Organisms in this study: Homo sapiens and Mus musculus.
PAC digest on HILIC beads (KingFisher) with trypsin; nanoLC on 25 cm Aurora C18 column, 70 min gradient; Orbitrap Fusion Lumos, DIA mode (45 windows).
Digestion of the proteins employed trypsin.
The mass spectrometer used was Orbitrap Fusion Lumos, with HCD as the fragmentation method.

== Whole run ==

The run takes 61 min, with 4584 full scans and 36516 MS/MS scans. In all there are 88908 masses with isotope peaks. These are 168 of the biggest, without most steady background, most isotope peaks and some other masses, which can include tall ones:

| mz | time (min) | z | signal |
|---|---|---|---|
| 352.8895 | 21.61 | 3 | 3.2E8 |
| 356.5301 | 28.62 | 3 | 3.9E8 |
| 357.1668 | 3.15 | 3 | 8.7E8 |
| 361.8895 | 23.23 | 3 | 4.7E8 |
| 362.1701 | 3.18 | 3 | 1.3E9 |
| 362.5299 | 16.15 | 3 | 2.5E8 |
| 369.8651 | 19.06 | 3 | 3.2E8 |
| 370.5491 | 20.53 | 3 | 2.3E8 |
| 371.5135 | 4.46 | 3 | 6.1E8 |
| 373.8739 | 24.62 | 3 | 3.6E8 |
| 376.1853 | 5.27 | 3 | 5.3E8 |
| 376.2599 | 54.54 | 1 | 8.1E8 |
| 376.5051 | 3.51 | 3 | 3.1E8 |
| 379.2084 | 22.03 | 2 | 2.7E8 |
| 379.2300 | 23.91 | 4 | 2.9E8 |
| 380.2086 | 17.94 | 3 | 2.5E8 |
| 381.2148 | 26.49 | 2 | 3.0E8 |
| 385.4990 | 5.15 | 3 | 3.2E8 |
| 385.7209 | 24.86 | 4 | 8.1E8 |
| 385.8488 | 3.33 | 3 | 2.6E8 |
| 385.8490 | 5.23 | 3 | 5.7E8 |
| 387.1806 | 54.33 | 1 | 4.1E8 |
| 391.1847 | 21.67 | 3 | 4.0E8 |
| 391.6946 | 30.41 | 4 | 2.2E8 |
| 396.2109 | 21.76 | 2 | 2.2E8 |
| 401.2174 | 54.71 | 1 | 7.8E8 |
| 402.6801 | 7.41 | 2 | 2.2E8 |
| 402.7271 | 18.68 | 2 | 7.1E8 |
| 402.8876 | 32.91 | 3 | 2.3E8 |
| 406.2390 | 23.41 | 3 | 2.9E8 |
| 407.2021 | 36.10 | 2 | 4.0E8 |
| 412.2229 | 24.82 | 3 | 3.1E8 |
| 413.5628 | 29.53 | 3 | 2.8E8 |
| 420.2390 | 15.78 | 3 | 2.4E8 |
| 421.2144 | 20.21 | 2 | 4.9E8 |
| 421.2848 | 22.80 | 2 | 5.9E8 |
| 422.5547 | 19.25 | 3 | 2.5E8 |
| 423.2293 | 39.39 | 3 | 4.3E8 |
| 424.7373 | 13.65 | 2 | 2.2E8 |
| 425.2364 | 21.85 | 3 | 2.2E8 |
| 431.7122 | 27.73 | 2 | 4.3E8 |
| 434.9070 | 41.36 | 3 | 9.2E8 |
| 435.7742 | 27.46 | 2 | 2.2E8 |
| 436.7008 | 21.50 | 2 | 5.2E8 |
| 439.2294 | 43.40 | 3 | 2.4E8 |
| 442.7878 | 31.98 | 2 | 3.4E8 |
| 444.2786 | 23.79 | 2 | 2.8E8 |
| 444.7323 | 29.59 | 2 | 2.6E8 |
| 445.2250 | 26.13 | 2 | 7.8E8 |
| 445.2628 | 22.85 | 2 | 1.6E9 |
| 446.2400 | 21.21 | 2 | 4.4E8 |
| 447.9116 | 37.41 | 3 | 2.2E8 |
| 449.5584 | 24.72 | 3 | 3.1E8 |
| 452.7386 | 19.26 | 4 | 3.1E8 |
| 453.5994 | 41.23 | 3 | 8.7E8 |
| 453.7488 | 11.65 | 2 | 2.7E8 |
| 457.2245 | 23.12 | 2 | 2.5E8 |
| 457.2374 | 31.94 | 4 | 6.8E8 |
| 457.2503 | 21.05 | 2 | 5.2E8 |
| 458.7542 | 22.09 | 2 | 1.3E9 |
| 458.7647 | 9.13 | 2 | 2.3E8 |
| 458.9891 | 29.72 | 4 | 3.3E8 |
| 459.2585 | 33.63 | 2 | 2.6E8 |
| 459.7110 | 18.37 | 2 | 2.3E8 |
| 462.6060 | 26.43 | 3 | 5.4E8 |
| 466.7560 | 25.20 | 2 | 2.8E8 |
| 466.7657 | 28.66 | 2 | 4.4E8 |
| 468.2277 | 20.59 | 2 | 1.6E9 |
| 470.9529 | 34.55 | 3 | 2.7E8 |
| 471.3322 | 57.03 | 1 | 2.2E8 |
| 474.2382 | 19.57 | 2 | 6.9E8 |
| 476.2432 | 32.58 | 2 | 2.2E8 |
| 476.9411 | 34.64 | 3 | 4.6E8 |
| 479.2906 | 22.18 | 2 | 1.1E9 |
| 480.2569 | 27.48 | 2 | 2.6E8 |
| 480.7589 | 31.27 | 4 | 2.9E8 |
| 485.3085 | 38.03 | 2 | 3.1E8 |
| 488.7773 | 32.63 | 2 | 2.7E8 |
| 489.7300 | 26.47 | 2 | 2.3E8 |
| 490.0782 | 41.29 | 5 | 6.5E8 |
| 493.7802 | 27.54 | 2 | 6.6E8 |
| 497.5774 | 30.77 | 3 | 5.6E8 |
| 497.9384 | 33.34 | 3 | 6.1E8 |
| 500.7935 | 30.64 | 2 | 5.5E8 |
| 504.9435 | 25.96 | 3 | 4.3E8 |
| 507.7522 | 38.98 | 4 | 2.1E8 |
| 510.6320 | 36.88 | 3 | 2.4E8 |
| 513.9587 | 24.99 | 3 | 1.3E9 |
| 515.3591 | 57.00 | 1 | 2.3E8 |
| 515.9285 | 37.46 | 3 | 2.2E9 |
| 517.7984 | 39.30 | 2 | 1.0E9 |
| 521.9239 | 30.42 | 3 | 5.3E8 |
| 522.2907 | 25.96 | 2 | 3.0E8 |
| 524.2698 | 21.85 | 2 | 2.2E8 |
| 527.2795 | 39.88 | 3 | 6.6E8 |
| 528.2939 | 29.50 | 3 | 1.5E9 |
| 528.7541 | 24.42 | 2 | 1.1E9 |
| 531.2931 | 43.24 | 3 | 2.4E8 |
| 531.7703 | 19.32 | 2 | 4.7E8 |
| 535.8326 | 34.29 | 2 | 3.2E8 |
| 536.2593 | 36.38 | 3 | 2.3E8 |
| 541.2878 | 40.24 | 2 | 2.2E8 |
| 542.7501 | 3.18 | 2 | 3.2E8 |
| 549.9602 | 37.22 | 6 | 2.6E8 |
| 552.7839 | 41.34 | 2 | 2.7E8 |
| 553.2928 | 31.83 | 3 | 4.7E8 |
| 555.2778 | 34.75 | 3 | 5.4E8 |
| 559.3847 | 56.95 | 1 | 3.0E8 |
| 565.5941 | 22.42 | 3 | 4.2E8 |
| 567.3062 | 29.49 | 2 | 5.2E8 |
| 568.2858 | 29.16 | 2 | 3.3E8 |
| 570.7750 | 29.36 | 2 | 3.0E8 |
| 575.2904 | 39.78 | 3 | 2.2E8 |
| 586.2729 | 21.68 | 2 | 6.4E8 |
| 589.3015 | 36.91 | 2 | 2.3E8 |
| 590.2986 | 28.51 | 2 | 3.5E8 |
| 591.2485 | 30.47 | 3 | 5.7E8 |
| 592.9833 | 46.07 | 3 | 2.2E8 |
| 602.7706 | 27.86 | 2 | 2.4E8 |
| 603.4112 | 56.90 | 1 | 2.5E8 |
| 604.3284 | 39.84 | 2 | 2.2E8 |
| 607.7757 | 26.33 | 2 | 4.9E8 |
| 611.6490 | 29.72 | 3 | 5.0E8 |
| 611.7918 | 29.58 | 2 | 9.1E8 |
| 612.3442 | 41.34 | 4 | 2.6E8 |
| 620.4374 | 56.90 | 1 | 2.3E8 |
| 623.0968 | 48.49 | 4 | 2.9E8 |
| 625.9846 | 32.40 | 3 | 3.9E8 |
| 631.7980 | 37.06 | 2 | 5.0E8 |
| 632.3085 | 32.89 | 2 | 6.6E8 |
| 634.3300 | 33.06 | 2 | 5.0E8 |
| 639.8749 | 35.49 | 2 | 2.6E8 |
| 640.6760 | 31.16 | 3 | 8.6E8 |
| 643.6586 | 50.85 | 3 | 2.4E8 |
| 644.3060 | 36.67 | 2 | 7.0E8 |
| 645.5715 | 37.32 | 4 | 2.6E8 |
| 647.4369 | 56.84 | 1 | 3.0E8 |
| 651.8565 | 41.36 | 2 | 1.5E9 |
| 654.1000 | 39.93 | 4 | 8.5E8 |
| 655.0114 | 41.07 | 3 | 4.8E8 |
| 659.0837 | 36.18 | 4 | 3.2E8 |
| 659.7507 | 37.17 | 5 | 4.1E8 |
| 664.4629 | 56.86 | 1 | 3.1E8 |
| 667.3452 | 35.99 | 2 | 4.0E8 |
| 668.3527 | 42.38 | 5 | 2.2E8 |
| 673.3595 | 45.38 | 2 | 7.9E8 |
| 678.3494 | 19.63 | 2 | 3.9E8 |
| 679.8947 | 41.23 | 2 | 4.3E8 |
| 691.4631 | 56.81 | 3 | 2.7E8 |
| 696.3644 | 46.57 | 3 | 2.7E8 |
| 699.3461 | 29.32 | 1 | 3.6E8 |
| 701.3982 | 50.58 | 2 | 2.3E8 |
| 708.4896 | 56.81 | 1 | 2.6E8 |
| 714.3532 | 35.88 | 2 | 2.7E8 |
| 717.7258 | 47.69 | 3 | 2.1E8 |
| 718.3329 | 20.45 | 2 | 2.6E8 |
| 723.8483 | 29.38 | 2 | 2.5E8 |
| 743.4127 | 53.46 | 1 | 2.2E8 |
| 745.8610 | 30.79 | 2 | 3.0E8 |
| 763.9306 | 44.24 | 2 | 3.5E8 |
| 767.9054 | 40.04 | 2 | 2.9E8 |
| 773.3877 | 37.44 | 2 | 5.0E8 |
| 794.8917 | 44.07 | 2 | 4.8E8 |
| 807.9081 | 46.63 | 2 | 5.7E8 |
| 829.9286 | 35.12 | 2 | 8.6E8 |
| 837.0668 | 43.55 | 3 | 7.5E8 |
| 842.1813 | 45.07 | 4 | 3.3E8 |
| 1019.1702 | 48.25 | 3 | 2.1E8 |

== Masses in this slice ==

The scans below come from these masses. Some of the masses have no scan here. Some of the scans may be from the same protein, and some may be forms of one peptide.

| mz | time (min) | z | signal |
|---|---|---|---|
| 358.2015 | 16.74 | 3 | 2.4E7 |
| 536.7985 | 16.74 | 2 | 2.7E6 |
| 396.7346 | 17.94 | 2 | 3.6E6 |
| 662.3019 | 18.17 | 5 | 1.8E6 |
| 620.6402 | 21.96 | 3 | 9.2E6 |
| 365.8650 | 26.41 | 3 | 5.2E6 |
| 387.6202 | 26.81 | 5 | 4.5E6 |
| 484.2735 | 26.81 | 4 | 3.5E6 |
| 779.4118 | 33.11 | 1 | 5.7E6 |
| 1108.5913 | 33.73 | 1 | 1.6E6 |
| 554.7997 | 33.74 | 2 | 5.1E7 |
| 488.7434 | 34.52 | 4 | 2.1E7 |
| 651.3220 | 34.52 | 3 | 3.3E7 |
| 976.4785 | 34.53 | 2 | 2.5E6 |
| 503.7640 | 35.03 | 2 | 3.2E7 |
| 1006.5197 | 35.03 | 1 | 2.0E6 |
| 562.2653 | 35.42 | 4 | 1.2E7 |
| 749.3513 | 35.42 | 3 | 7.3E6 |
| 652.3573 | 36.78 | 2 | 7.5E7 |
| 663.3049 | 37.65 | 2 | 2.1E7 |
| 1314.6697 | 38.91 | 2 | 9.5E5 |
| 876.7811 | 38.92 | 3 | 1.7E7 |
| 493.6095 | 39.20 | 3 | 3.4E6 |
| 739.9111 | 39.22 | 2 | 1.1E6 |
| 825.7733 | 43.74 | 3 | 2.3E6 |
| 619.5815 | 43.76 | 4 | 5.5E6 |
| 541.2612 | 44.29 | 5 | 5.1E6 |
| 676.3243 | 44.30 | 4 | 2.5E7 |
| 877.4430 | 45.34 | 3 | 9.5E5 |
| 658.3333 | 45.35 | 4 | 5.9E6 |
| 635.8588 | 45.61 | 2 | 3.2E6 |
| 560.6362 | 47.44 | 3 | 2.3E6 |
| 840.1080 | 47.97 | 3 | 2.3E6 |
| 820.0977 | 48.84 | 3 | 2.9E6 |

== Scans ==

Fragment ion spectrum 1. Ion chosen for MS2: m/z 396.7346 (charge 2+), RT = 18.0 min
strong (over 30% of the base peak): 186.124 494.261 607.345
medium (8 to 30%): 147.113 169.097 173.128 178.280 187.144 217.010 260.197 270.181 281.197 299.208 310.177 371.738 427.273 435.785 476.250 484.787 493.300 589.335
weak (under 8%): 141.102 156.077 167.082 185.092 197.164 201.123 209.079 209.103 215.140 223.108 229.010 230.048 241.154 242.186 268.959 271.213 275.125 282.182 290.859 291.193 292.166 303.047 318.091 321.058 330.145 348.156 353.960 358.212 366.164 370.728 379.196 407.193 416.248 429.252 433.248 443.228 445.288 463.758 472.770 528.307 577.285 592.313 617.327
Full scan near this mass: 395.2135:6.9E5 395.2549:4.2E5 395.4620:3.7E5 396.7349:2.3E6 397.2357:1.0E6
Match: GKLPSYK (prob. 75%) or something else (prob. 25%)
Source protein: Cleavage stimulation factor subunit 3 (CSTF3, Q12996), if the peptide is right
Peak assignments: 147.11 is y1, 310.18 is y2, 494.26 is y4, 607.35 is y5, 186.12 is b2, 299.21 is b3, 292.17 is y2-H2O, 379.20 is y3-H2O, 476.25 is y4-H2O, 589.34 is y5-H2O, 169.10 is b2-NH3, 281.20 is b3-H2O, 282.18 is b3-NH3, 271.21 is a3, 167.08 is PS-H2O internal, 185.09 is PS internal, 242.19 is KL internal, 330.15 is PSY-H2O internal, 348.16 is PSY internal

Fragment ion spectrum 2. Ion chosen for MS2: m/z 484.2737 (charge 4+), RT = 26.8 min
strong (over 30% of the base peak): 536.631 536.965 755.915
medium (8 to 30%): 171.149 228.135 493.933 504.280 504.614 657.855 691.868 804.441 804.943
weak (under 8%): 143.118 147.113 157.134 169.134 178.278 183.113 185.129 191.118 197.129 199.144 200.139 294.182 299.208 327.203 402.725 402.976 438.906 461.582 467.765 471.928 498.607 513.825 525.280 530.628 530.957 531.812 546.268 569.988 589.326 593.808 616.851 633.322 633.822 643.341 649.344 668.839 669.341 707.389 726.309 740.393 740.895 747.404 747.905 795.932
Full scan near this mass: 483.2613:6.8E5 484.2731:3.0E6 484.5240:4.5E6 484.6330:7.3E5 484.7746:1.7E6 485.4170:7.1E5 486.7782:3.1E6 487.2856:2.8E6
Match: GAVVPPVHDIYRARQQK (prob. 99%)
Source protein: Cleavage stimulation factor subunit 3 (CSTF3, Q12996)
Peak assignments: 147.11 is y1, 531.81 is y8++, 589.33 is y9++, 657.86 is y10++, 438.91 is y10+++, 707.39 is y11++, 471.93 is y11+++, 755.92 is y12++, 504.28 is y12+++, 804.44 is y13++, 536.63 is y13+++, 228.14 is b3, 327.20 is b4, 649.34 is y10-NH3++, 747.40 is y12-NH3++, 795.93 is y13-NH3++, 200.14 is a3, 299.21 is a4, 169.13 is VP-CO internal, 171.15 is VV-CO internal, 197.13 is VP internal, 199.14 is VV internal, 294.18 is VPP internal, 546.27 is PPVHD internal, 504.61 is y12+++ iso1, 536.97 is y13+++ iso1, 747.91 is y12-NH3++ iso1, 804.94 is y13++ iso1

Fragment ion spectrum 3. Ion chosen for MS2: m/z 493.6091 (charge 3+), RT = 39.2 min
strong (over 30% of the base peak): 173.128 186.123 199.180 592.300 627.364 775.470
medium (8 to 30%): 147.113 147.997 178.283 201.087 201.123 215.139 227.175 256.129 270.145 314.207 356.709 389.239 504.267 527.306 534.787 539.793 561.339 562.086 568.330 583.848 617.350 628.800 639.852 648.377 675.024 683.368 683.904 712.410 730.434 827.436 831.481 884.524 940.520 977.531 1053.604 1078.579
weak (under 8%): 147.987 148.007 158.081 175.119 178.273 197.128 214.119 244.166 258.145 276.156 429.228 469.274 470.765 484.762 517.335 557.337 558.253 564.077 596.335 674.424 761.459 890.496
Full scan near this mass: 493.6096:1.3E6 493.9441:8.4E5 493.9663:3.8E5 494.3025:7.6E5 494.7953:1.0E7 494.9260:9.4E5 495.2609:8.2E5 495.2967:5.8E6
Match: ISSLTSEIMKLEK (prob. 99%)
Source protein: HAUS augmin-like complex subunit 3 (HAUS3, Q68CZ6)
Peak assignments: 147.11 is y1, 276.16 is y2, 389.24 is y3, 517.34 is y4, 648.38 is y5, 761.46 is y6, 890.50 is y7, 977.53 is y8, 1078.58 is y9, 539.79 is y9++, 596.34 is y10++, 639.85 is y11++, 683.37 is y12++, 201.12 is b2, 258.15 is y2-H2O, 270.15 is b3-H2O, 173.13 is a2

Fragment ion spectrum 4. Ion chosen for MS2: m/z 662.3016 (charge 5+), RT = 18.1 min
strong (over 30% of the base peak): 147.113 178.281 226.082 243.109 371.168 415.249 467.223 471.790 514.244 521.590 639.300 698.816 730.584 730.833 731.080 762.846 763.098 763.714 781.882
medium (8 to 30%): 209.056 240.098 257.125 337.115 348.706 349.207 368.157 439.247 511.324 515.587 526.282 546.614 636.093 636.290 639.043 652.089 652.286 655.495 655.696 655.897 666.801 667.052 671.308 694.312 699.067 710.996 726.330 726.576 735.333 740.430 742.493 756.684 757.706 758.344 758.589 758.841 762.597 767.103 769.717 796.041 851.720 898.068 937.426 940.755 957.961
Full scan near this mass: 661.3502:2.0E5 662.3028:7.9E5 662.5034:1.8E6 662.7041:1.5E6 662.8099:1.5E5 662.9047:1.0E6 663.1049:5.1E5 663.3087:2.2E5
Match: NQQQQQGNNHTN[Deamidated]GTGHPGNQDSSHTQGPPLK (prob. 55%) or NQQQQQGNN[Deamidated]HTNGTGHPGNQDSSHTQGPPLK (prob. 10%) or NQQQQQGN[Deamidated]NHTNGTGHPGNQDSSHTQGPPLK (prob. 10%) or something else (prob. 25%)
The fragments leave the site open.
Source protein: Cyclin-dependent kinase 8 (CDK8, P49336), if the peptide is right
Peak assignments (first sequence): 147.11 is y1, 511.32 is y5, 740.43 is y7, 439.25 is y8++, 526.28 is y10++, 781.88 is y15++, 521.59 is y15+++, 957.96 is y19++, 711.00 is y21+++, 756.68 is y22+++, 851.72 is y25+++, 243.11 is b2, 371.17 is b3, 226.08 is b2-NH3

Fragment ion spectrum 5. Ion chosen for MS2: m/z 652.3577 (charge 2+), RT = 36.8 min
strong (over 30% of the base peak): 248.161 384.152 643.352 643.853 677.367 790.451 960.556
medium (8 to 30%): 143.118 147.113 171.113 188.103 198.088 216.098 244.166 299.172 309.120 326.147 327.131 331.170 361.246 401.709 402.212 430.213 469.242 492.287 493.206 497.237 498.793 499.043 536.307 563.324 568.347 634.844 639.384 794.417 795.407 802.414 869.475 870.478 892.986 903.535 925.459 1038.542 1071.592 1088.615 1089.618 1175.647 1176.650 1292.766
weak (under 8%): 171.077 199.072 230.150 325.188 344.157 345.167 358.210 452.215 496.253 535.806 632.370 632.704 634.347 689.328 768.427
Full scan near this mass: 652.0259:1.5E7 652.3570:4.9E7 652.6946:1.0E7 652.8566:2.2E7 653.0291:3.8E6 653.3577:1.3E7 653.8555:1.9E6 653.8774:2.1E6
Match: QSQGILNAMITK (prob. 99%)
Source protein: HAUS augmin-like complex subunit 3 (HAUS3, Q68CZ6)
Peak assignments: 147.11 is y1, 248.16 is y2, 361.25 is y3, 492.29 is y4, 563.32 is y5, 677.37 is y6, 790.45 is y7, 903.54 is y8, 960.56 is y9, 1088.62 is y10, 1175.65 is y11, 216.10 is b2, 344.16 is b3, 230.15 is y2-H2O, 1071.59 is y10-NH3, 535.81 is y10-H2O++, 198.09 is b2-H2O, 199.07 is b2-NH3, 326.15 is b3-H2O, 327.13 is b3-NH3, 384.15 is b4-NH3, 496.25 is b5-H2O, 497.24 is b5-NH3, 794.42 is b8-H2O, 795.41 is b8-NH3, 925.46 is b9-H2O, 1038.54 is b10-H2O, 188.10 is a2, 643.35 is parent-H2O++, 299.17 is QGI internal, 430.21 is LNAM internal, 536.31 is y10-H2O++ iso1, 643.85 is parent-H2O++ iso1, 1089.62 is y10 iso1, 1176.65 is y11 iso1
Likely co-fragmented peptide: VAPEEHPVLLTEAPLNPK (3+, m/z 652.03): 171.11 is b2, 244.17 is y2, 358.21 is y3, 568.35 is y5, 639.38 is y6, 768.43 is y7, 869.48 is y8

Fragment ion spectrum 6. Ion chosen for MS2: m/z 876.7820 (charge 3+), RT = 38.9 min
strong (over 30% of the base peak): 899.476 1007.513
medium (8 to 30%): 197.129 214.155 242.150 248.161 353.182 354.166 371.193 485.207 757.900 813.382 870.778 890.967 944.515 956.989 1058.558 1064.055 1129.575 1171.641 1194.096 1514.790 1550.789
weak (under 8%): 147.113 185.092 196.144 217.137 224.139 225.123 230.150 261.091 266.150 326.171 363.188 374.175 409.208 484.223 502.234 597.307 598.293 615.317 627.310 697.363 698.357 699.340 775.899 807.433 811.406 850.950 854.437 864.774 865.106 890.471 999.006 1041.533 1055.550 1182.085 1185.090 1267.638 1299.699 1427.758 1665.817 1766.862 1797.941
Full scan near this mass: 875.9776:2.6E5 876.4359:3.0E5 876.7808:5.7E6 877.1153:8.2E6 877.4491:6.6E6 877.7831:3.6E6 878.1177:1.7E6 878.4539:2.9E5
Match: QLEMLTDPSVSQQINPRNTIDTK (prob. 99%)
Source protein: HAUS augmin-like complex subunit 3 (HAUS3, Q68CZ6)
Peak assignments: 147.11 is y1, 248.16 is y2, 363.19 is y3, 944.52 is y8, 1058.56 is y9, 1171.64 is y10, 1299.70 is y11, 1427.76 is y12, 1514.79 is y13, 757.90 is y13++, 807.43 is y14++, 850.95 is y15++, 1797.94 is y16, 899.48 is y16++, 956.99 is y17++, 1007.51 is y18++, 1064.06 is y19++, 1129.58 is y20++, 1194.10 is y21++, 242.15 is b2, 371.19 is b3, 502.23 is b4, 615.32 is b5, 230.15 is y2-H2O, 1041.53 is y9-NH3, 890.47 is y16-H2O++, 890.97 is y16-NH3++, 999.01 is y18-NH3++, 1055.55 is y19-NH3++, 1185.09 is y21-H2O++, 224.14 is b2-H2O, 225.12 is b2-NH3, 353.18 is b3-H2O, 354.17 is b3-NH3, 484.22 is b4-H2O, 485.21 is b4-NH3, 597.31 is b5-H2O, 598.29 is b5-NH3, 698.36 is b6-H2O, 699.34 is b6-NH3, 813.38 is b7-H2O, 1182.09 is b21-H2O++, 214.16 is a2, 870.78 is parent-H2O+++, 185.09 is PS internal, 261.09 is EM internal, 374.18 is LEM internal, 627.31 is PSVSQQ internal, 697.36 is PRNTID internal

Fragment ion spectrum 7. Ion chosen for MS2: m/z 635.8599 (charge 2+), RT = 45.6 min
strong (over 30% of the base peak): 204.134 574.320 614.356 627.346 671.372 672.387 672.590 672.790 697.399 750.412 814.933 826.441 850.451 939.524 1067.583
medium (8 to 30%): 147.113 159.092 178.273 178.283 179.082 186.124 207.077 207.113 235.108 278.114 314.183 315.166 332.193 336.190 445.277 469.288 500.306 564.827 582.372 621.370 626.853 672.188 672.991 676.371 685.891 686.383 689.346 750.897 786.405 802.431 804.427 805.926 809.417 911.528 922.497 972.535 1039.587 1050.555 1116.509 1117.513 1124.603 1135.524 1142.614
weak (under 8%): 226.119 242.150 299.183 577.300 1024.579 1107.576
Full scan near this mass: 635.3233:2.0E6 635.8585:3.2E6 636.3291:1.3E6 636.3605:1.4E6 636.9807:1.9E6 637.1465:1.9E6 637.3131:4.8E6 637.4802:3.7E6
Match: [Carbamyl]-VRGIIDELQGK (prob. 80%) or something else (prob. 20%)
Source protein: Folliculin (FLCN, Q8NFG4), if the peptide is right
Peak assignments: 147.11 is y1, 204.13 is y2, 332.19 is y3, 445.28 is y4, 574.32 is y5, 689.35 is y6, 802.43 is y7, 972.54 is y9, 564.83 is y10++, 299.18 is b2, 469.29 is b4, 582.37 is b5, 697.40 is b6, 826.44 is b7, 939.52 is b8, 1067.58 is b9, 1124.60 is b10, 186.12 is y2-H2O, 314.18 is y3-H2O, 315.17 is y3-NH3, 809.42 is b7-NH3, 922.50 is b8-NH3, 1050.56 is b9-NH3, 1107.58 is b10-NH3, 911.53 is a8, 1039.59 is a9, 626.85 is parent-H2O++, 627.35 is parent-NH3++, 242.15 is LQ internal

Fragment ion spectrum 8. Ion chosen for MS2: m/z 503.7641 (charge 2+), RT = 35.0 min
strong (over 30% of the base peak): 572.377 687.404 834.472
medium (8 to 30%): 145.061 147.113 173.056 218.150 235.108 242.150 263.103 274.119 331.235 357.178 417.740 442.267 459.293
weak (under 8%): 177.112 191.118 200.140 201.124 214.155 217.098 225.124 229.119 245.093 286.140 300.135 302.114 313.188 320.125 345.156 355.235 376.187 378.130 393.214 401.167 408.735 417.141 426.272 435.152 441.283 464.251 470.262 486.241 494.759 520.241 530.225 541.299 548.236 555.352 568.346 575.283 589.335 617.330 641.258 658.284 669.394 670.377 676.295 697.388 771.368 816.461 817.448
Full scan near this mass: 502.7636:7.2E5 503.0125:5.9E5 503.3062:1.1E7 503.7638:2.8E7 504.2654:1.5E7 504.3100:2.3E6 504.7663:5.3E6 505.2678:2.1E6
Match: GDFDLQIAK (prob. 99%)
Source protein: HAUS augmin-like complex subunit 3 (HAUS3, Q68CZ6)
Peak assignments: 147.11 is y1, 218.15 is y2, 331.24 is y3, 459.29 is y4, 572.38 is y5, 687.40 is y6, 834.47 is y7, 417.74 is y7++, 173.06 is b2, 320.13 is b3, 435.15 is b4, 548.24 is b5, 676.30 is b6, 200.14 is y2-H2O, 201.12 is y2-NH3, 441.28 is y4-H2O, 442.27 is y4-NH3, 555.35 is y5-NH3, 669.39 is y6-H2O, 670.38 is y6-NH3, 816.46 is y7-H2O, 817.45 is y7-NH3, 408.74 is y7-H2O++, 302.11 is b3-H2O, 417.14 is b4-H2O, 530.23 is b5-H2O, 658.28 is b6-H2O, 771.37 is b7-H2O, 145.06 is a2, 520.24 is a5, 494.76 is parent-H2O++, 214.16 is LQ-CO internal, 229.12 is DL internal, 235.11 is DF-CO internal, 242.15 is LQ internal, 263.10 is DF internal, 313.19 is QIA internal, 355.24 is LQI internal, 357.18 is DLQ internal, 376.19 is FDL internal, 378.13 is DFD internal, 426.27 is LQIA internal, 470.26 is DLQI internal

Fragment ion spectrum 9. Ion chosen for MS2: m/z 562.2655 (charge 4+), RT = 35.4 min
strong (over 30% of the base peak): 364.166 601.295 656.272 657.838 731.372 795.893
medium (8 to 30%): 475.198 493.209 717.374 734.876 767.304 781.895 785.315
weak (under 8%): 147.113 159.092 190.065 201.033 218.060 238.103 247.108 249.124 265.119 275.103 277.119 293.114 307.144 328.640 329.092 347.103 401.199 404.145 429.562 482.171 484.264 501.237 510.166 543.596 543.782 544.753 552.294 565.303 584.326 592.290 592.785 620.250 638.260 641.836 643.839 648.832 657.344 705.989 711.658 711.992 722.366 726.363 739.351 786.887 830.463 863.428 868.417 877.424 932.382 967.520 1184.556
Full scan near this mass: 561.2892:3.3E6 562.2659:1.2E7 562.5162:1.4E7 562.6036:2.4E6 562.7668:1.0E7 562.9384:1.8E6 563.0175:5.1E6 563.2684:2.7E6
Match: LSSERERVEDLFEYEGC[Carbamidomethyl]K (prob. 99%)
Source protein: Cyclin-dependent kinase 8 (CDK8, P49336)
Peak assignments: 147.11 is y1, 307.14 is y2, 364.17 is y3, 493.21 is y4, 247.11 is y4++, 656.27 is y5, 328.64 is y5++, 785.32 is y6, 932.38 is y7, 711.66 is y17+++, 543.78 is b9++, 601.30 is b10++, 401.20 is b10+++, 657.84 is b11++, 731.37 is b12++, 795.89 is b13++, 877.42 is b14++, 475.20 is y4-H2O, 238.10 is y4-H2O++, 638.26 is y5-H2O, 767.30 is y6-H2O, 1184.56 is b10-NH3, 592.29 is b10-H2O++, 592.79 is b10-NH3++, 648.83 is b11-H2O++, 722.37 is b12-H2O++, 786.89 is b13-H2O++, 868.42 is b14-H2O++, 190.07 is GC[Carbamidomethyl]-CO internal, 218.06 is GC[Carbamidomethyl] internal, 249.12 is FE-CO internal, 265.12 is EY-CO internal, 275.10 is EY-H2O internal, 277.12 is FE internal, 293.11 is EY internal, 329.09 is EGC[Carbamidomethyl]-H2O internal, 347.10 is EGC[Carbamidomethyl] internal, 510.17 is YEGC[Carbamidomethyl] internal, 711.99 is y17+++ iso1

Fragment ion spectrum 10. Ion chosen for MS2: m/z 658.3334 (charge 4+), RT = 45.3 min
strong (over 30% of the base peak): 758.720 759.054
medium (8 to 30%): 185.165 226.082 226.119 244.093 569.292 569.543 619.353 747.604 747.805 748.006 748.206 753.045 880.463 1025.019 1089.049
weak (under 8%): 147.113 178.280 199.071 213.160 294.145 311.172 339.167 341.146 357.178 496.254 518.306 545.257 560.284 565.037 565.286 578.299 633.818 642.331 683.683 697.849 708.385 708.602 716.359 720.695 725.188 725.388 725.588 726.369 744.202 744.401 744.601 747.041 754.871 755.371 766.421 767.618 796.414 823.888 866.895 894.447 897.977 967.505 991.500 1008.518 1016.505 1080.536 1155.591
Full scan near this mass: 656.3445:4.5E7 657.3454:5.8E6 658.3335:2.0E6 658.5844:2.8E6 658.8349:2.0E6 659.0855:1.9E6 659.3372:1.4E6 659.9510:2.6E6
Match: ENLPQDYARIFQFQNFTNTRK (prob. 99%)
Source protein: Pre-rRNA-processing protein TSR1 homolog (TSR1, Q2NL82)
Peak assignments: 147.11 is y1, 518.31 is y4, 619.35 is y5, 766.42 is y6, 880.46 is y7, 1008.52 is y8, 1155.59 is y9, 578.30 is y9++, 642.33 is y10++, 967.51 is y15++, 1025.02 is y16++, 683.68 is y16+++, 1089.05 is y17++, 726.37 is y17+++, 758.72 is y18+++, 796.41 is y19+++, 244.09 is b2, 357.18 is b3, 991.50 is y8-NH3, 496.25 is y8-NH3++, 569.29 is y9-H2O++, 633.82 is y10-NH3++, 1016.51 is y16-NH3++, 1080.54 is y17-NH3++, 226.08 is b2-H2O, 339.17 is b3-H2O, 226.12 is PQ internal, 341.15 is PQD internal, 759.05 is y18+++ iso1

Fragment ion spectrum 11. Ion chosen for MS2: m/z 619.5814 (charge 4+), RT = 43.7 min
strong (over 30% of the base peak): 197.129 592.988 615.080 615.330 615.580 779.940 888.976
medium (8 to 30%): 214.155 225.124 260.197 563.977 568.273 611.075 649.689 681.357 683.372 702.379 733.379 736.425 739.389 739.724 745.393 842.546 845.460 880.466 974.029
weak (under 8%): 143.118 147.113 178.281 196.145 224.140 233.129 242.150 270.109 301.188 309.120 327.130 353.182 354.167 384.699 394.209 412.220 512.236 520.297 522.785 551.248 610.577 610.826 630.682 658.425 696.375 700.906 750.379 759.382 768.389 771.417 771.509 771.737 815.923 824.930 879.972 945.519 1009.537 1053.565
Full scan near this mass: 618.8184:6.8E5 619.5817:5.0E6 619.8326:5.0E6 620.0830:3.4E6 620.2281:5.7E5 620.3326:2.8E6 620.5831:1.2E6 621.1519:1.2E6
Match: QIEGTGISMSAC[Carbamidomethyl]REIALLRELK (prob. 99%)
Source protein: Cyclin-dependent kinase 8 (CDK8, P49336) (or a close relative)
Peak assignments: 147.11 is y1, 260.20 is y2, 658.43 is y5, 771.51 is y6, 842.55 is y7, 700.91 is y11++, 736.43 is y12++, 779.94 is y13++, 520.30 is y13+++, 845.46 is y14++, 563.98 is y14+++, 888.98 is y15++, 592.99 is y15+++, 945.52 is y16++, 630.68 is y16+++, 974.03 is y17++, 649.69 is y17+++, 683.37 is y18+++, 702.38 is y19+++, 745.39 is y20+++, 242.15 is b2, 879.97 is y15-H2O++, 880.47 is y15-NH3++, 224.14 is b2-H2O, 225.12 is b2-NH3, 353.18 is b3-H2O, 354.17 is b3-NH3, 512.24 is b5-NH3, 568.27 is b6-H2O, 681.36 is b7-H2O, 768.39 is b8-H2O, 214.16 is a2, 615.08 is parent-H2O++++, 615.33 is parent-NH3++++, 615.58 is parent-NH3++++ iso1

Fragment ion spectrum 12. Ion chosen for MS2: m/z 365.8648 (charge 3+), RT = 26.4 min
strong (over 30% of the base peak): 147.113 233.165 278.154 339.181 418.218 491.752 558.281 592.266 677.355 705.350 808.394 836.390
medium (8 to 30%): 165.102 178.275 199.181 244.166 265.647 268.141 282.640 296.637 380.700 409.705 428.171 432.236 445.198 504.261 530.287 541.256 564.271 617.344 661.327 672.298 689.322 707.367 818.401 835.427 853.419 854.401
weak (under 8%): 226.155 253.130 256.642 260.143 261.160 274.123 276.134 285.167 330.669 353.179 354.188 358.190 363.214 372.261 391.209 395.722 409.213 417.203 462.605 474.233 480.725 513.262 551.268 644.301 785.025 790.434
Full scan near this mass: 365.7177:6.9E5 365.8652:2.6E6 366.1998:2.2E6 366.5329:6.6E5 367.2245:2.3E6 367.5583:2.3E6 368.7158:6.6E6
Match: LFQRC[Carbamidomethyl]LMK (prob. 99%)
Source protein: Cleavage stimulation factor subunit 3 (CSTF3, Q12996)
Peak assignments: 147.11 is y1, 278.15 is y2, 551.27 is y4, 276.13 is y4++, 707.37 is y5, 354.19 is y5++, 835.43 is y6, 418.22 is y6++, 491.75 is y7++, 261.16 is b2, 705.35 is b5, 353.18 is b5++, 260.14 is y2-H2O, 818.40 is y6-NH3, 409.71 is y6-NH3++, 233.17 is a2, 677.36 is a5, 432.24 is FQR internal, 445.20 is QRC[Carbamidomethyl] internal, 558.28 is QRC[Carbamidomethyl]L internal, 592.27 is FQRC[Carbamidomethyl] internal

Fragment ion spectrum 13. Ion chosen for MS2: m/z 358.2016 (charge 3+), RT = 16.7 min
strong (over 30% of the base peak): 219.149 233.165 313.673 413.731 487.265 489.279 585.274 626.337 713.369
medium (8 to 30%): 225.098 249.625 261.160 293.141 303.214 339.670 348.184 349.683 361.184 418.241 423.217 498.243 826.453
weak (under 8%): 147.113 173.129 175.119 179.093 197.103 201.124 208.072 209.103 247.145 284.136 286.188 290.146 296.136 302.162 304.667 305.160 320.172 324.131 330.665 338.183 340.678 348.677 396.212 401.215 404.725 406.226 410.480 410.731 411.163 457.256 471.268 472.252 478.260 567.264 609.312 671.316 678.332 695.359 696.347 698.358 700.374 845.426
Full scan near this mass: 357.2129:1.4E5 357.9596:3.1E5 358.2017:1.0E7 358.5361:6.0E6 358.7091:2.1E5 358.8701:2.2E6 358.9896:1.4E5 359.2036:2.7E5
Match: VFLSHADRK (prob. 99%)
Source protein: Cyclin-dependent kinase 8 (CDK8, P49336)
Peak assignments: 147.11 is y1, 303.21 is y2, 418.24 is y3, 489.28 is y4, 626.34 is y5, 313.67 is y5++, 713.37 is y6, 826.45 is y7, 413.73 is y7++, 487.27 is y8++, 247.15 is b2, 286.19 is y2-NH3, 401.22 is y3-NH3, 471.27 is y4-H2O, 472.25 is y4-NH3, 609.31 is y5-NH3, 304.67 is y5-H2O++, 305.16 is y5-NH3++, 695.36 is y6-H2O, 696.35 is y6-NH3, 348.18 is y6-H2O++, 348.68 is y6-NH3++, 404.73 is y7-H2O++, 478.26 is y8-H2O++, 219.15 is a2, 173.13 is LS-CO internal, 197.10 is SH-CO internal, 201.12 is LS internal, 209.10 is HA internal, 225.10 is SH internal, 233.17 is FL-CO internal, 261.16 is FL internal, 296.14 is SHA internal, 320.17 is LSH-H2O internal, 324.13 is HAD internal, 338.18 is LSH internal, 411.16 is SHAD internal

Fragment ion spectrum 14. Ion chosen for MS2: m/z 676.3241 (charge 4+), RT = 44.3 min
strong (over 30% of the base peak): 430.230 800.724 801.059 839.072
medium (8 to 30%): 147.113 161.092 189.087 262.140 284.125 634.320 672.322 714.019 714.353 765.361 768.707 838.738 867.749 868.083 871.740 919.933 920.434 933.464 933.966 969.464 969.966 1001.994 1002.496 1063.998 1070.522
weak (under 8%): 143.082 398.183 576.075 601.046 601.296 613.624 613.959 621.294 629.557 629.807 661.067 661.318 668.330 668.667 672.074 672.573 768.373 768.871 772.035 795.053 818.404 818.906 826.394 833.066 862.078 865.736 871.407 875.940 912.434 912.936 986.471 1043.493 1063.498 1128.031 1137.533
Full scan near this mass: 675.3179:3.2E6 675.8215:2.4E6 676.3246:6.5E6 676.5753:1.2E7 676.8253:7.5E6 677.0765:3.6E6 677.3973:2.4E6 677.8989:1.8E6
Match: TSNPYHHDQLDRIFNVMGFPADK (prob. 99%)
Source protein: Cyclin-dependent kinase 8 (CDK8, P49336)
Peak assignments: 147.11 is y1, 262.14 is y2, 430.23 is y4, 634.32 is y6, 765.36 is y7, 933.46 is y16++, 1001.99 is y17++, 668.33 is y17+++, 1070.52 is y18++, 714.02 is y18+++, 768.37 is y19+++, 800.72 is y20+++, 838.74 is y21+++, 867.75 is y22+++, 189.09 is b2, 919.93 is b15++, 613.62 is b15+++, 969.46 is b16++, 1063.50 is b18++, 1128.03 is b19-H2O++, 161.09 is a2, 672.07 is parent-NH3++++, 284.13 is PAD internal, 398.18 is PYH internal, 613.96 is b15+++ iso1, 668.67 is y17+++ iso1, 672.32 is parent-NH3++++ iso1, 672.57 is parent-NH3++++ iso2, 714.35 is y18+++ iso1, 768.71 is y19+++ iso1, 801.06 is y20+++ iso1, 839.07 is y21+++ iso1, 868.08 is y22+++ iso1, 920.43 is b15++ iso1, 933.97 is y16++ iso1, 969.97 is b16++ iso1, 1002.50 is y17++ iso1, 1064.00 is b18++ iso1

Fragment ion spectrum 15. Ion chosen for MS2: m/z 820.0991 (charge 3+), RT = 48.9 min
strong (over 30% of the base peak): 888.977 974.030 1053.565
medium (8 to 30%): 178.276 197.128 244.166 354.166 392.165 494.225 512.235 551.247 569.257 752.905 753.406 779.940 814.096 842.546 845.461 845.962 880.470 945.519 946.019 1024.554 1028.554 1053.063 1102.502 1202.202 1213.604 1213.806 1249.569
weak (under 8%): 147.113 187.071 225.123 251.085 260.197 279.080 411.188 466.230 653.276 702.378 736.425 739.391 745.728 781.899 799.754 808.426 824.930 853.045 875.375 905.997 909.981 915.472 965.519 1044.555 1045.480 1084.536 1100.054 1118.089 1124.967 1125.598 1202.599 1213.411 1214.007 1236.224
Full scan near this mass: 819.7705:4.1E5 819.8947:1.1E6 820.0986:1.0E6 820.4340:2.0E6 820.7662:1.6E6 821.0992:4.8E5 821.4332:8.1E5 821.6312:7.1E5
Compared with scan 11, this peptide measures about 17.02 Da lighter. The peaks in common include that scan's y7, y12++, y13++, y14++, y15++, y16++, y17++ and y19+++. Moved by the same mass: that scan's b2 to 225.12.
Match: [Gln->pyro-Glu]-QIEGTGISMSAC[Carbamidomethyl]REIALLRELK (prob. 99%)
Source protein: Cyclin-dependent kinase 8 (CDK8, P49336) (or a close relative)
Peak assignments: 147.11 is y1, 260.20 is y2, 842.55 is y7, 736.43 is y12++, 779.94 is y13++, 845.46 is y14++, 888.98 is y15++, 945.52 is y16++, 974.03 is y17++, 1024.55 is y18++, 1053.06 is y19++, 702.38 is y19+++, 225.12 is b2, 354.17 is b3, 411.19 is b4, 512.24 is b5, 569.26 is b6, 1100.05 is b20++, 880.47 is y15-NH3++, 965.52 is y17-NH3++, 1044.56 is y19-NH3++, 494.23 is b5-H2O, 551.25 is b6-H2O, 197.13 is a2, 814.10 is parent-H2O+++, 187.07 is EG internal, 845.96 is y14++ iso1, 946.02 is y16++ iso1, 1053.57 is y19++ iso1

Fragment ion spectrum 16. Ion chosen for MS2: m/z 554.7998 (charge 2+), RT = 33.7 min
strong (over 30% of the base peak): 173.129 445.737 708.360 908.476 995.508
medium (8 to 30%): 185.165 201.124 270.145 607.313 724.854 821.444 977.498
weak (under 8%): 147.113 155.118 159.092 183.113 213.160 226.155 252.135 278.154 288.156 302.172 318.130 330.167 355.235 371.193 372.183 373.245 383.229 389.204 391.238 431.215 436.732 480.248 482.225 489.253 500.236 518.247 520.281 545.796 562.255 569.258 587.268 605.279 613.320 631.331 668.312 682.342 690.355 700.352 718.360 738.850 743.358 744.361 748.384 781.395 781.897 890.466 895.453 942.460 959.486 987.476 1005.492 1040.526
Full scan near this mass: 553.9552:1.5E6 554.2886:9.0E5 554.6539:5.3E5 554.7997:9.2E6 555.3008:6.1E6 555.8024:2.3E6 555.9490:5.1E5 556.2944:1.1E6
Relative to scan 3, this peptide measures about 370.22 Da lighter. Shared peaks include that scan's b2 and y1. Moved by the same mass: that scan's y5 to 278.15 (y2 here), y6 to 391.24 (y3 here), y7 to 520.28 (y4 here), y8 to 607.31 (y5 here), y9 to 708.36 (y6 here).
Match: ISSLTSEIMK (prob. 99%)
Source protein: HAUS augmin-like complex subunit 3 (HAUS3, Q68CZ6)
Peak assignments: 147.11 is y1, 278.15 is y2, 391.24 is y3, 520.28 is y4, 607.31 is y5, 708.36 is y6, 821.44 is y7, 908.48 is y8, 995.51 is y9, 201.12 is b2, 288.16 is b3, 718.36 is b7, 690.36 is y6-H2O, 890.47 is y8-H2O, 445.74 is y8-H2O++, 977.50 is y9-H2O, 489.25 is y9-H2O++, 183.11 is b2-H2O, 270.15 is b3-H2O, 383.23 is b4-H2O, 700.35 is b7-H2O, 173.13 is a2, 545.80 is parent-H2O++, 302.17 is SLT internal, 318.13 is TSE internal, 330.17 is SEI internal, 389.20 is SSLT internal, 431.22 is LTSE internal

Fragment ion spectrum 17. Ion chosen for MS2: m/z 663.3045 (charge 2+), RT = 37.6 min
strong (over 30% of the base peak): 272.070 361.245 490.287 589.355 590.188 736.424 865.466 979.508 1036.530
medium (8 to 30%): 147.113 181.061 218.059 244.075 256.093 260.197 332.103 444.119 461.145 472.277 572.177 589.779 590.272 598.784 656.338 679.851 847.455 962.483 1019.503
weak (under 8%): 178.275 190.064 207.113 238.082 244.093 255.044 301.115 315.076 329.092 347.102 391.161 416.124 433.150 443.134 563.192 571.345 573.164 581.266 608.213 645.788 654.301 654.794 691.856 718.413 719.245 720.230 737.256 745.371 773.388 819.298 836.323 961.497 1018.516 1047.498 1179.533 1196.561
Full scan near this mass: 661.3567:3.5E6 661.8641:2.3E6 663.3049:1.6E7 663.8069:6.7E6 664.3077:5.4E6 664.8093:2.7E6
Match: [Acetyl]-SC[Carbamidomethyl]GNEFVETLK (prob. 99%)
Source protein: HAUS augmin-like complex subunit 3 (HAUS3, Q68CZ6)
Peak assignments: 147.11 is y1, 260.20 is y2, 361.25 is y3, 490.29 is y4, 589.36 is y5, 736.42 is y6, 865.47 is y7, 979.51 is y8, 1036.53 is y9, 1196.56 is y10, 598.78 is y10++, 347.10 is b3, 461.15 is b4, 590.19 is b5, 737.26 is b6, 836.32 is b7, 472.28 is y4-H2O, 571.35 is y5-H2O, 718.41 is y6-H2O, 847.46 is y7-H2O, 961.50 is y8-H2O, 962.48 is y8-NH3, 1018.52 is y9-H2O, 1019.50 is y9-NH3, 1179.53 is y10-NH3, 589.78 is y10-H2O++, 590.27 is y10-NH3++, 272.07 is b2-H2O, 329.09 is b3-H2O, 443.13 is b4-H2O, 444.12 is b4-NH3, 572.18 is b5-H2O, 573.16 is b5-NH3, 719.25 is b6-H2O, 720.23 is b6-NH3, 819.30 is b7-NH3, 433.15 is a4, 654.30 is parent-H2O++, 654.79 is parent-NH3++, 190.06 is C[Carbamidomethyl]G-CO internal, 218.06 is C[Carbamidomethyl]G internal, 244.09 is NE internal, 301.12 is GNE internal, 332.10 is C[Carbamidomethyl]GN internal, 391.16 is NEF internal

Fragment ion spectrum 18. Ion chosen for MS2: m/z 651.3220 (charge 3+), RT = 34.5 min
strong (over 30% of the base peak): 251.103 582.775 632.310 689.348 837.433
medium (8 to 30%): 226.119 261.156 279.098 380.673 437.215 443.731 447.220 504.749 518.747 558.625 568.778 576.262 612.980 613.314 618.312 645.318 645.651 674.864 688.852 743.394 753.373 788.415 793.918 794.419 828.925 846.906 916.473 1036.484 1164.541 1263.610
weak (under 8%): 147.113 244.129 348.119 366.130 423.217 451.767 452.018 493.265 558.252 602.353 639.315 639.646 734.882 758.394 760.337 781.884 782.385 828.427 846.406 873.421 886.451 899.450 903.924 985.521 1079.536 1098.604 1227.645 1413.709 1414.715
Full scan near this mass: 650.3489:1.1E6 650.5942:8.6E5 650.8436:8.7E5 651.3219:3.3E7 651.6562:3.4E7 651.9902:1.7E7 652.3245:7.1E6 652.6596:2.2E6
Match: DYSTHRLYQVLEGENK (prob. 99%)
Source protein: HAUS augmin-like complex subunit 3 (HAUS3, Q68CZ6)
Peak assignments: 147.11 is y1, 261.16 is y2, 447.22 is y4, 576.26 is y5, 689.35 is y6, 788.42 is y7, 916.47 is y8, 1079.54 is y9, 674.86 is y11++, 743.39 is y12++, 793.92 is y13++, 837.43 is y14++, 558.63 is y14+++, 612.98 is y15+++, 279.10 is b2, 366.13 is b3, 760.34 is b6, 380.67 is b6++, 873.42 is b7, 437.22 is b7++, 1036.48 is b8, 518.75 is b8++, 1164.54 is b9, 582.78 is b9++, 1263.61 is b10, 632.31 is b10++, 688.85 is b11++, 753.37 is b12++, 781.88 is b13++, 846.41 is b14++, 244.13 is y2-NH3, 558.25 is y5-H2O, 899.45 is y8-NH3, 734.88 is y12-NH3++, 828.43 is y14-H2O++, 828.93 is y14-NH3++, 348.12 is b3-H2O, 251.10 is a2, 645.32 is parent-H2O+++, 645.65 is parent-NH3+++, 613.31 is y15+++ iso1, 782.39 is b13++ iso1, 794.42 is y13++ iso1, 846.91 is b14++ iso1

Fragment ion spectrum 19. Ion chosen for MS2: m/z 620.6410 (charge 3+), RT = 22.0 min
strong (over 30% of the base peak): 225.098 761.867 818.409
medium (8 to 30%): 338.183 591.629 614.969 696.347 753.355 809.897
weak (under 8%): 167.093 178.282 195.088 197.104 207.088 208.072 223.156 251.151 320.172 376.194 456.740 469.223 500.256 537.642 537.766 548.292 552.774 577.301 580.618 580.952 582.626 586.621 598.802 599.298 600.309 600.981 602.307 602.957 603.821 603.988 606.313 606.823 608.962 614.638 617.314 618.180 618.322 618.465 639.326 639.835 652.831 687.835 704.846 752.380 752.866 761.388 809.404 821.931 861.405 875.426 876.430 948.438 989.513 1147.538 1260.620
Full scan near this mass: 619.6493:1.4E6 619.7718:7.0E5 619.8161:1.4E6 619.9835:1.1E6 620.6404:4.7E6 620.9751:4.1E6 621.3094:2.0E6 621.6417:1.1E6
Match: SHLMSTVRSPTASESRN (prob. 99%)
Source protein: Folliculin (FLCN, Q8NFG4)
Peak assignments: 376.19 is y3, 861.41 is y8, 948.44 is y9, 552.77 is y10++, 602.31 is y11++, 652.83 is y12++, 696.35 is y13++, 761.87 is y14++, 818.41 is y15++, 591.63 is y16+++, 225.10 is b2, 338.18 is b3, 469.22 is b4, 456.74 is b8++, 500.26 is b9++, 687.84 is y13-NH3++, 752.87 is y14-H2O++, 753.36 is y14-NH3++, 809.40 is y15-H2O++, 809.90 is y15-NH3++, 207.09 is b2-H2O, 320.17 is b3-H2O, 197.10 is a2, 614.64 is parent-H2O+++, 614.97 is parent-NH3+++, 223.16 is HL-CO internal, 251.15 is HL internal

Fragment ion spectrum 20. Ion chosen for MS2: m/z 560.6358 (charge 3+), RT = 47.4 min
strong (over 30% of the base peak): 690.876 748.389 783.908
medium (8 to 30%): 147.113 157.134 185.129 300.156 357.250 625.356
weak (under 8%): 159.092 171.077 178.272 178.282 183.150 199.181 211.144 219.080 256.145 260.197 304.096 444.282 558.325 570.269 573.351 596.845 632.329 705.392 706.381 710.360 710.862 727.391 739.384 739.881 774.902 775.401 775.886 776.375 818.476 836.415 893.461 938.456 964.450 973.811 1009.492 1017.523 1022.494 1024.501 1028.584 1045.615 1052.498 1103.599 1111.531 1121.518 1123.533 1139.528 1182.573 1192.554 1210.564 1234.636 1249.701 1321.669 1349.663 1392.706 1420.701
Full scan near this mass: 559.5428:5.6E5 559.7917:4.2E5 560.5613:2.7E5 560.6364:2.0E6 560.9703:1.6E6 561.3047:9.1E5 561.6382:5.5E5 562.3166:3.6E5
Match: IADMGFARLFNSPLK (prob. 99%)
Source protein: Cyclin-dependent kinase 8 (CDK8, P49336) (or a close relative)
Peak assignments: 147.11 is y1, 260.20 is y2, 357.25 is y3, 444.28 is y4, 558.33 is y5, 705.39 is y6, 818.48 is y7, 1045.62 is y9, 596.85 is y10++, 1249.70 is y11, 625.36 is y11++, 690.88 is y12++, 748.39 is y13++, 783.91 is y14++, 185.13 is b2, 300.16 is b3, 1420.70 is b13, 710.86 is b13++, 1028.58 is y9-NH3, 739.38 is y13-H2O++, 739.88 is y13-NH3++, 774.90 is y14-H2O++, 775.40 is y14-NH3++, 157.13 is a2, 1392.71 is a13, 183.15 is PL-CO internal, 211.14 is PL internal, 304.10 is DMG internal

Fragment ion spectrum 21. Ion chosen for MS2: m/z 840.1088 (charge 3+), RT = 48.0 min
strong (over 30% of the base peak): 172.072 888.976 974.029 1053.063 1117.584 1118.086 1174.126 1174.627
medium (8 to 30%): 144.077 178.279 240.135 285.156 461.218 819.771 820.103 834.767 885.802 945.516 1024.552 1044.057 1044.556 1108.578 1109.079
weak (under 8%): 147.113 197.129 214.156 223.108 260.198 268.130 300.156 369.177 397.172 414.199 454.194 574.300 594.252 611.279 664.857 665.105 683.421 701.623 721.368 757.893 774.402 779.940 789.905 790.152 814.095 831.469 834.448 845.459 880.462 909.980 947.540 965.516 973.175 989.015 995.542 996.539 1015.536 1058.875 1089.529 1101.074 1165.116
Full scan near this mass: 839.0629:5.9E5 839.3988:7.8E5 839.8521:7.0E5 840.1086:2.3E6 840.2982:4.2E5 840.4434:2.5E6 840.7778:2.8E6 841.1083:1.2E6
Against scan 11, this peptide measures about 43.01 Da heavier. The peaks in common include that scan's y1, y2, y13++, y14++, y15++, y16++ and y17++. Moved by the same mass: scan 11's b2 to 285.16.
Match: [Carbamyl]-QIEGTGISMSAC[Carbamidomethyl]REIALLRELK (prob. 85%) or something else (prob. 15%)
Source protein: Cyclin-dependent kinase 8 (CDK8, P49336) (or a close relative)
Peak assignments: 147.11 is y1, 260.20 is y2, 779.94 is y13++, 845.46 is y14++, 888.98 is y15++, 945.52 is y16++, 974.03 is y17++, 1024.55 is y18++, 1053.06 is y19++, 1117.58 is y20++, 1174.13 is y21++, 172.07 is b1, 285.16 is b2, 414.20 is b3, 880.46 is y15-NH3++, 965.52 is y17-NH3++, 1044.06 is y19-H2O++, 1044.56 is y19-NH3++, 1108.58 is y20-H2O++, 1109.08 is y20-NH3++, 1165.12 is y21-H2O++, 268.13 is b2-NH3, 397.17 is b3-NH3, 454.19 is b4-NH3, 611.28 is b6-H2O, 144.08 is a1, 300.16 is IEG internal, 1118.09 is y20++ iso1, 1174.63 is y21++ iso1

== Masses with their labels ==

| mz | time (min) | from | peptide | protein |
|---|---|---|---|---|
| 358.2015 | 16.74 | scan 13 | VFLSHADRK | CDK8 |
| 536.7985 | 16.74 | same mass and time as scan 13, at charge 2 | VFLSHADRK | CDK8 |
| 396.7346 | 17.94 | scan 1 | GKLPSYK (uncertain) | CSTF3, if the peptide is right |
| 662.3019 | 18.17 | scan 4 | NQQQQQGNNHTN[Deamidated]GTGHPGNQDSSHTQGPPLK (uncertain) | CDK8, if the peptide is right |
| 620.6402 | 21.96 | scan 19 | SHLMSTVRSPTASESRN | FLCN |
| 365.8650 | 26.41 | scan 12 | LFQRC[Carbamidomethyl]LMK | CSTF3 |
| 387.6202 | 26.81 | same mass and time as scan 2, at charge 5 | GAVVPPVHDIYRARQQK | CSTF3 |
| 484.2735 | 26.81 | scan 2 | GAVVPPVHDIYRARQQK | CSTF3 |
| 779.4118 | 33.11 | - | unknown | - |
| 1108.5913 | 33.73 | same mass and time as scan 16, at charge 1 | ISSLTSEIMK | HAUS3 |
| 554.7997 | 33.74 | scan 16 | ISSLTSEIMK | HAUS3 |
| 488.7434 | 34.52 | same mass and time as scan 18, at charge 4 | DYSTHRLYQVLEGENK | HAUS3 |
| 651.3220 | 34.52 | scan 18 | DYSTHRLYQVLEGENK | HAUS3 |
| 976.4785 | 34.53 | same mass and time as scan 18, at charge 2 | DYSTHRLYQVLEGENK | HAUS3 |
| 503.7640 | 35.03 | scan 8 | GDFDLQIAK | HAUS3 |
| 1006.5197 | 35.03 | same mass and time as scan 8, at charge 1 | GDFDLQIAK | HAUS3 |
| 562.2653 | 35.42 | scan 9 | LSSERERVEDLFEYEGC[Carbamidomethyl]K | CDK8 |
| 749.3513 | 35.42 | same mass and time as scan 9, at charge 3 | LSSERERVEDLFEYEGC[Carbamidomethyl]K | CDK8 |
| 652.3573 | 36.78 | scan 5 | QSQGILNAMITK | HAUS3 |
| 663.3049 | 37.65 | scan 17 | [Acetyl]-SC[Carbamidomethyl]GNEFVETLK | HAUS3 |
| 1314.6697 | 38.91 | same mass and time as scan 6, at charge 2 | QLEMLTDPSVSQQINPRNTIDTK | HAUS3 |
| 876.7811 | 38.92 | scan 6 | QLEMLTDPSVSQQINPRNTIDTK | HAUS3 |
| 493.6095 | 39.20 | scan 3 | ISSLTSEIMKLEK | HAUS3 |
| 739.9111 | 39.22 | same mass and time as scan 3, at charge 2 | ISSLTSEIMKLEK | HAUS3 |
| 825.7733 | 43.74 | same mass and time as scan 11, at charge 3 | QIEGTGISMSAC[Carbamidomethyl]REIALLRELK | CDK8 (or a close relative) |
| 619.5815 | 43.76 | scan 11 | QIEGTGISMSAC[Carbamidomethyl]REIALLRELK | CDK8 (or a close relative) |
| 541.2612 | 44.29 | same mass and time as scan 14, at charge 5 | TSNPYHHDQLDRIFNVMGFPADK | CDK8 |
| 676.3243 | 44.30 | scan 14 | TSNPYHHDQLDRIFNVMGFPADK | CDK8 |
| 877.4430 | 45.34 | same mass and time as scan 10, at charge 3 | ENLPQDYARIFQFQNFTNTRK | TSR1 |
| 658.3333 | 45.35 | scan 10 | ENLPQDYARIFQFQNFTNTRK | TSR1 |
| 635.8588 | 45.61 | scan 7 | [Carbamyl]-VRGIIDELQGK (uncertain) | FLCN, if the peptide is right |
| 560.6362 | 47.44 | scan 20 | IADMGFARLFNSPLK | CDK8 (or a close relative) |
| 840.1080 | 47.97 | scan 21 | [Carbamyl]-QIEGTGISMSAC[Carbamidomethyl]REIALLRELK | CDK8 (or a close relative) |
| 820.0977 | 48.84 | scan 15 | [Gln->pyro-Glu]-QIEGTGISMSAC[Carbamidomethyl]REIALLRELK | CDK8 (or a close relative) |

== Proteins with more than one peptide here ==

- Scans 2 and 12: 2 peptides of Cleavage stimulation factor subunit 3 (CSTF3, Q12996). These scans cover residues 87-94 and 698-714 of its 717 residues. Scan 1 may belong here too.
- Scans 3, 5, 6, 8, 16, 17 and 18: 7 peptides of HAUS augmin-like complex subunit 3 (HAUS3, Q68CZ6). These scans cover residues 2-12, 150-161, 314-326, 354-362 and 422-460 of its 603 residues.
- Scans 9, 11, 13, 14, 15, 20 and 21: 5 peptides of Cyclin-dependent kinase 8 (CDK8, P49336). These scans cover residues 9-26, 53-74, 84-92, 171-185 and 243-265 of its 464 residues. 2 of the peptides could also come from a close relative. Scan 4 may belong here too.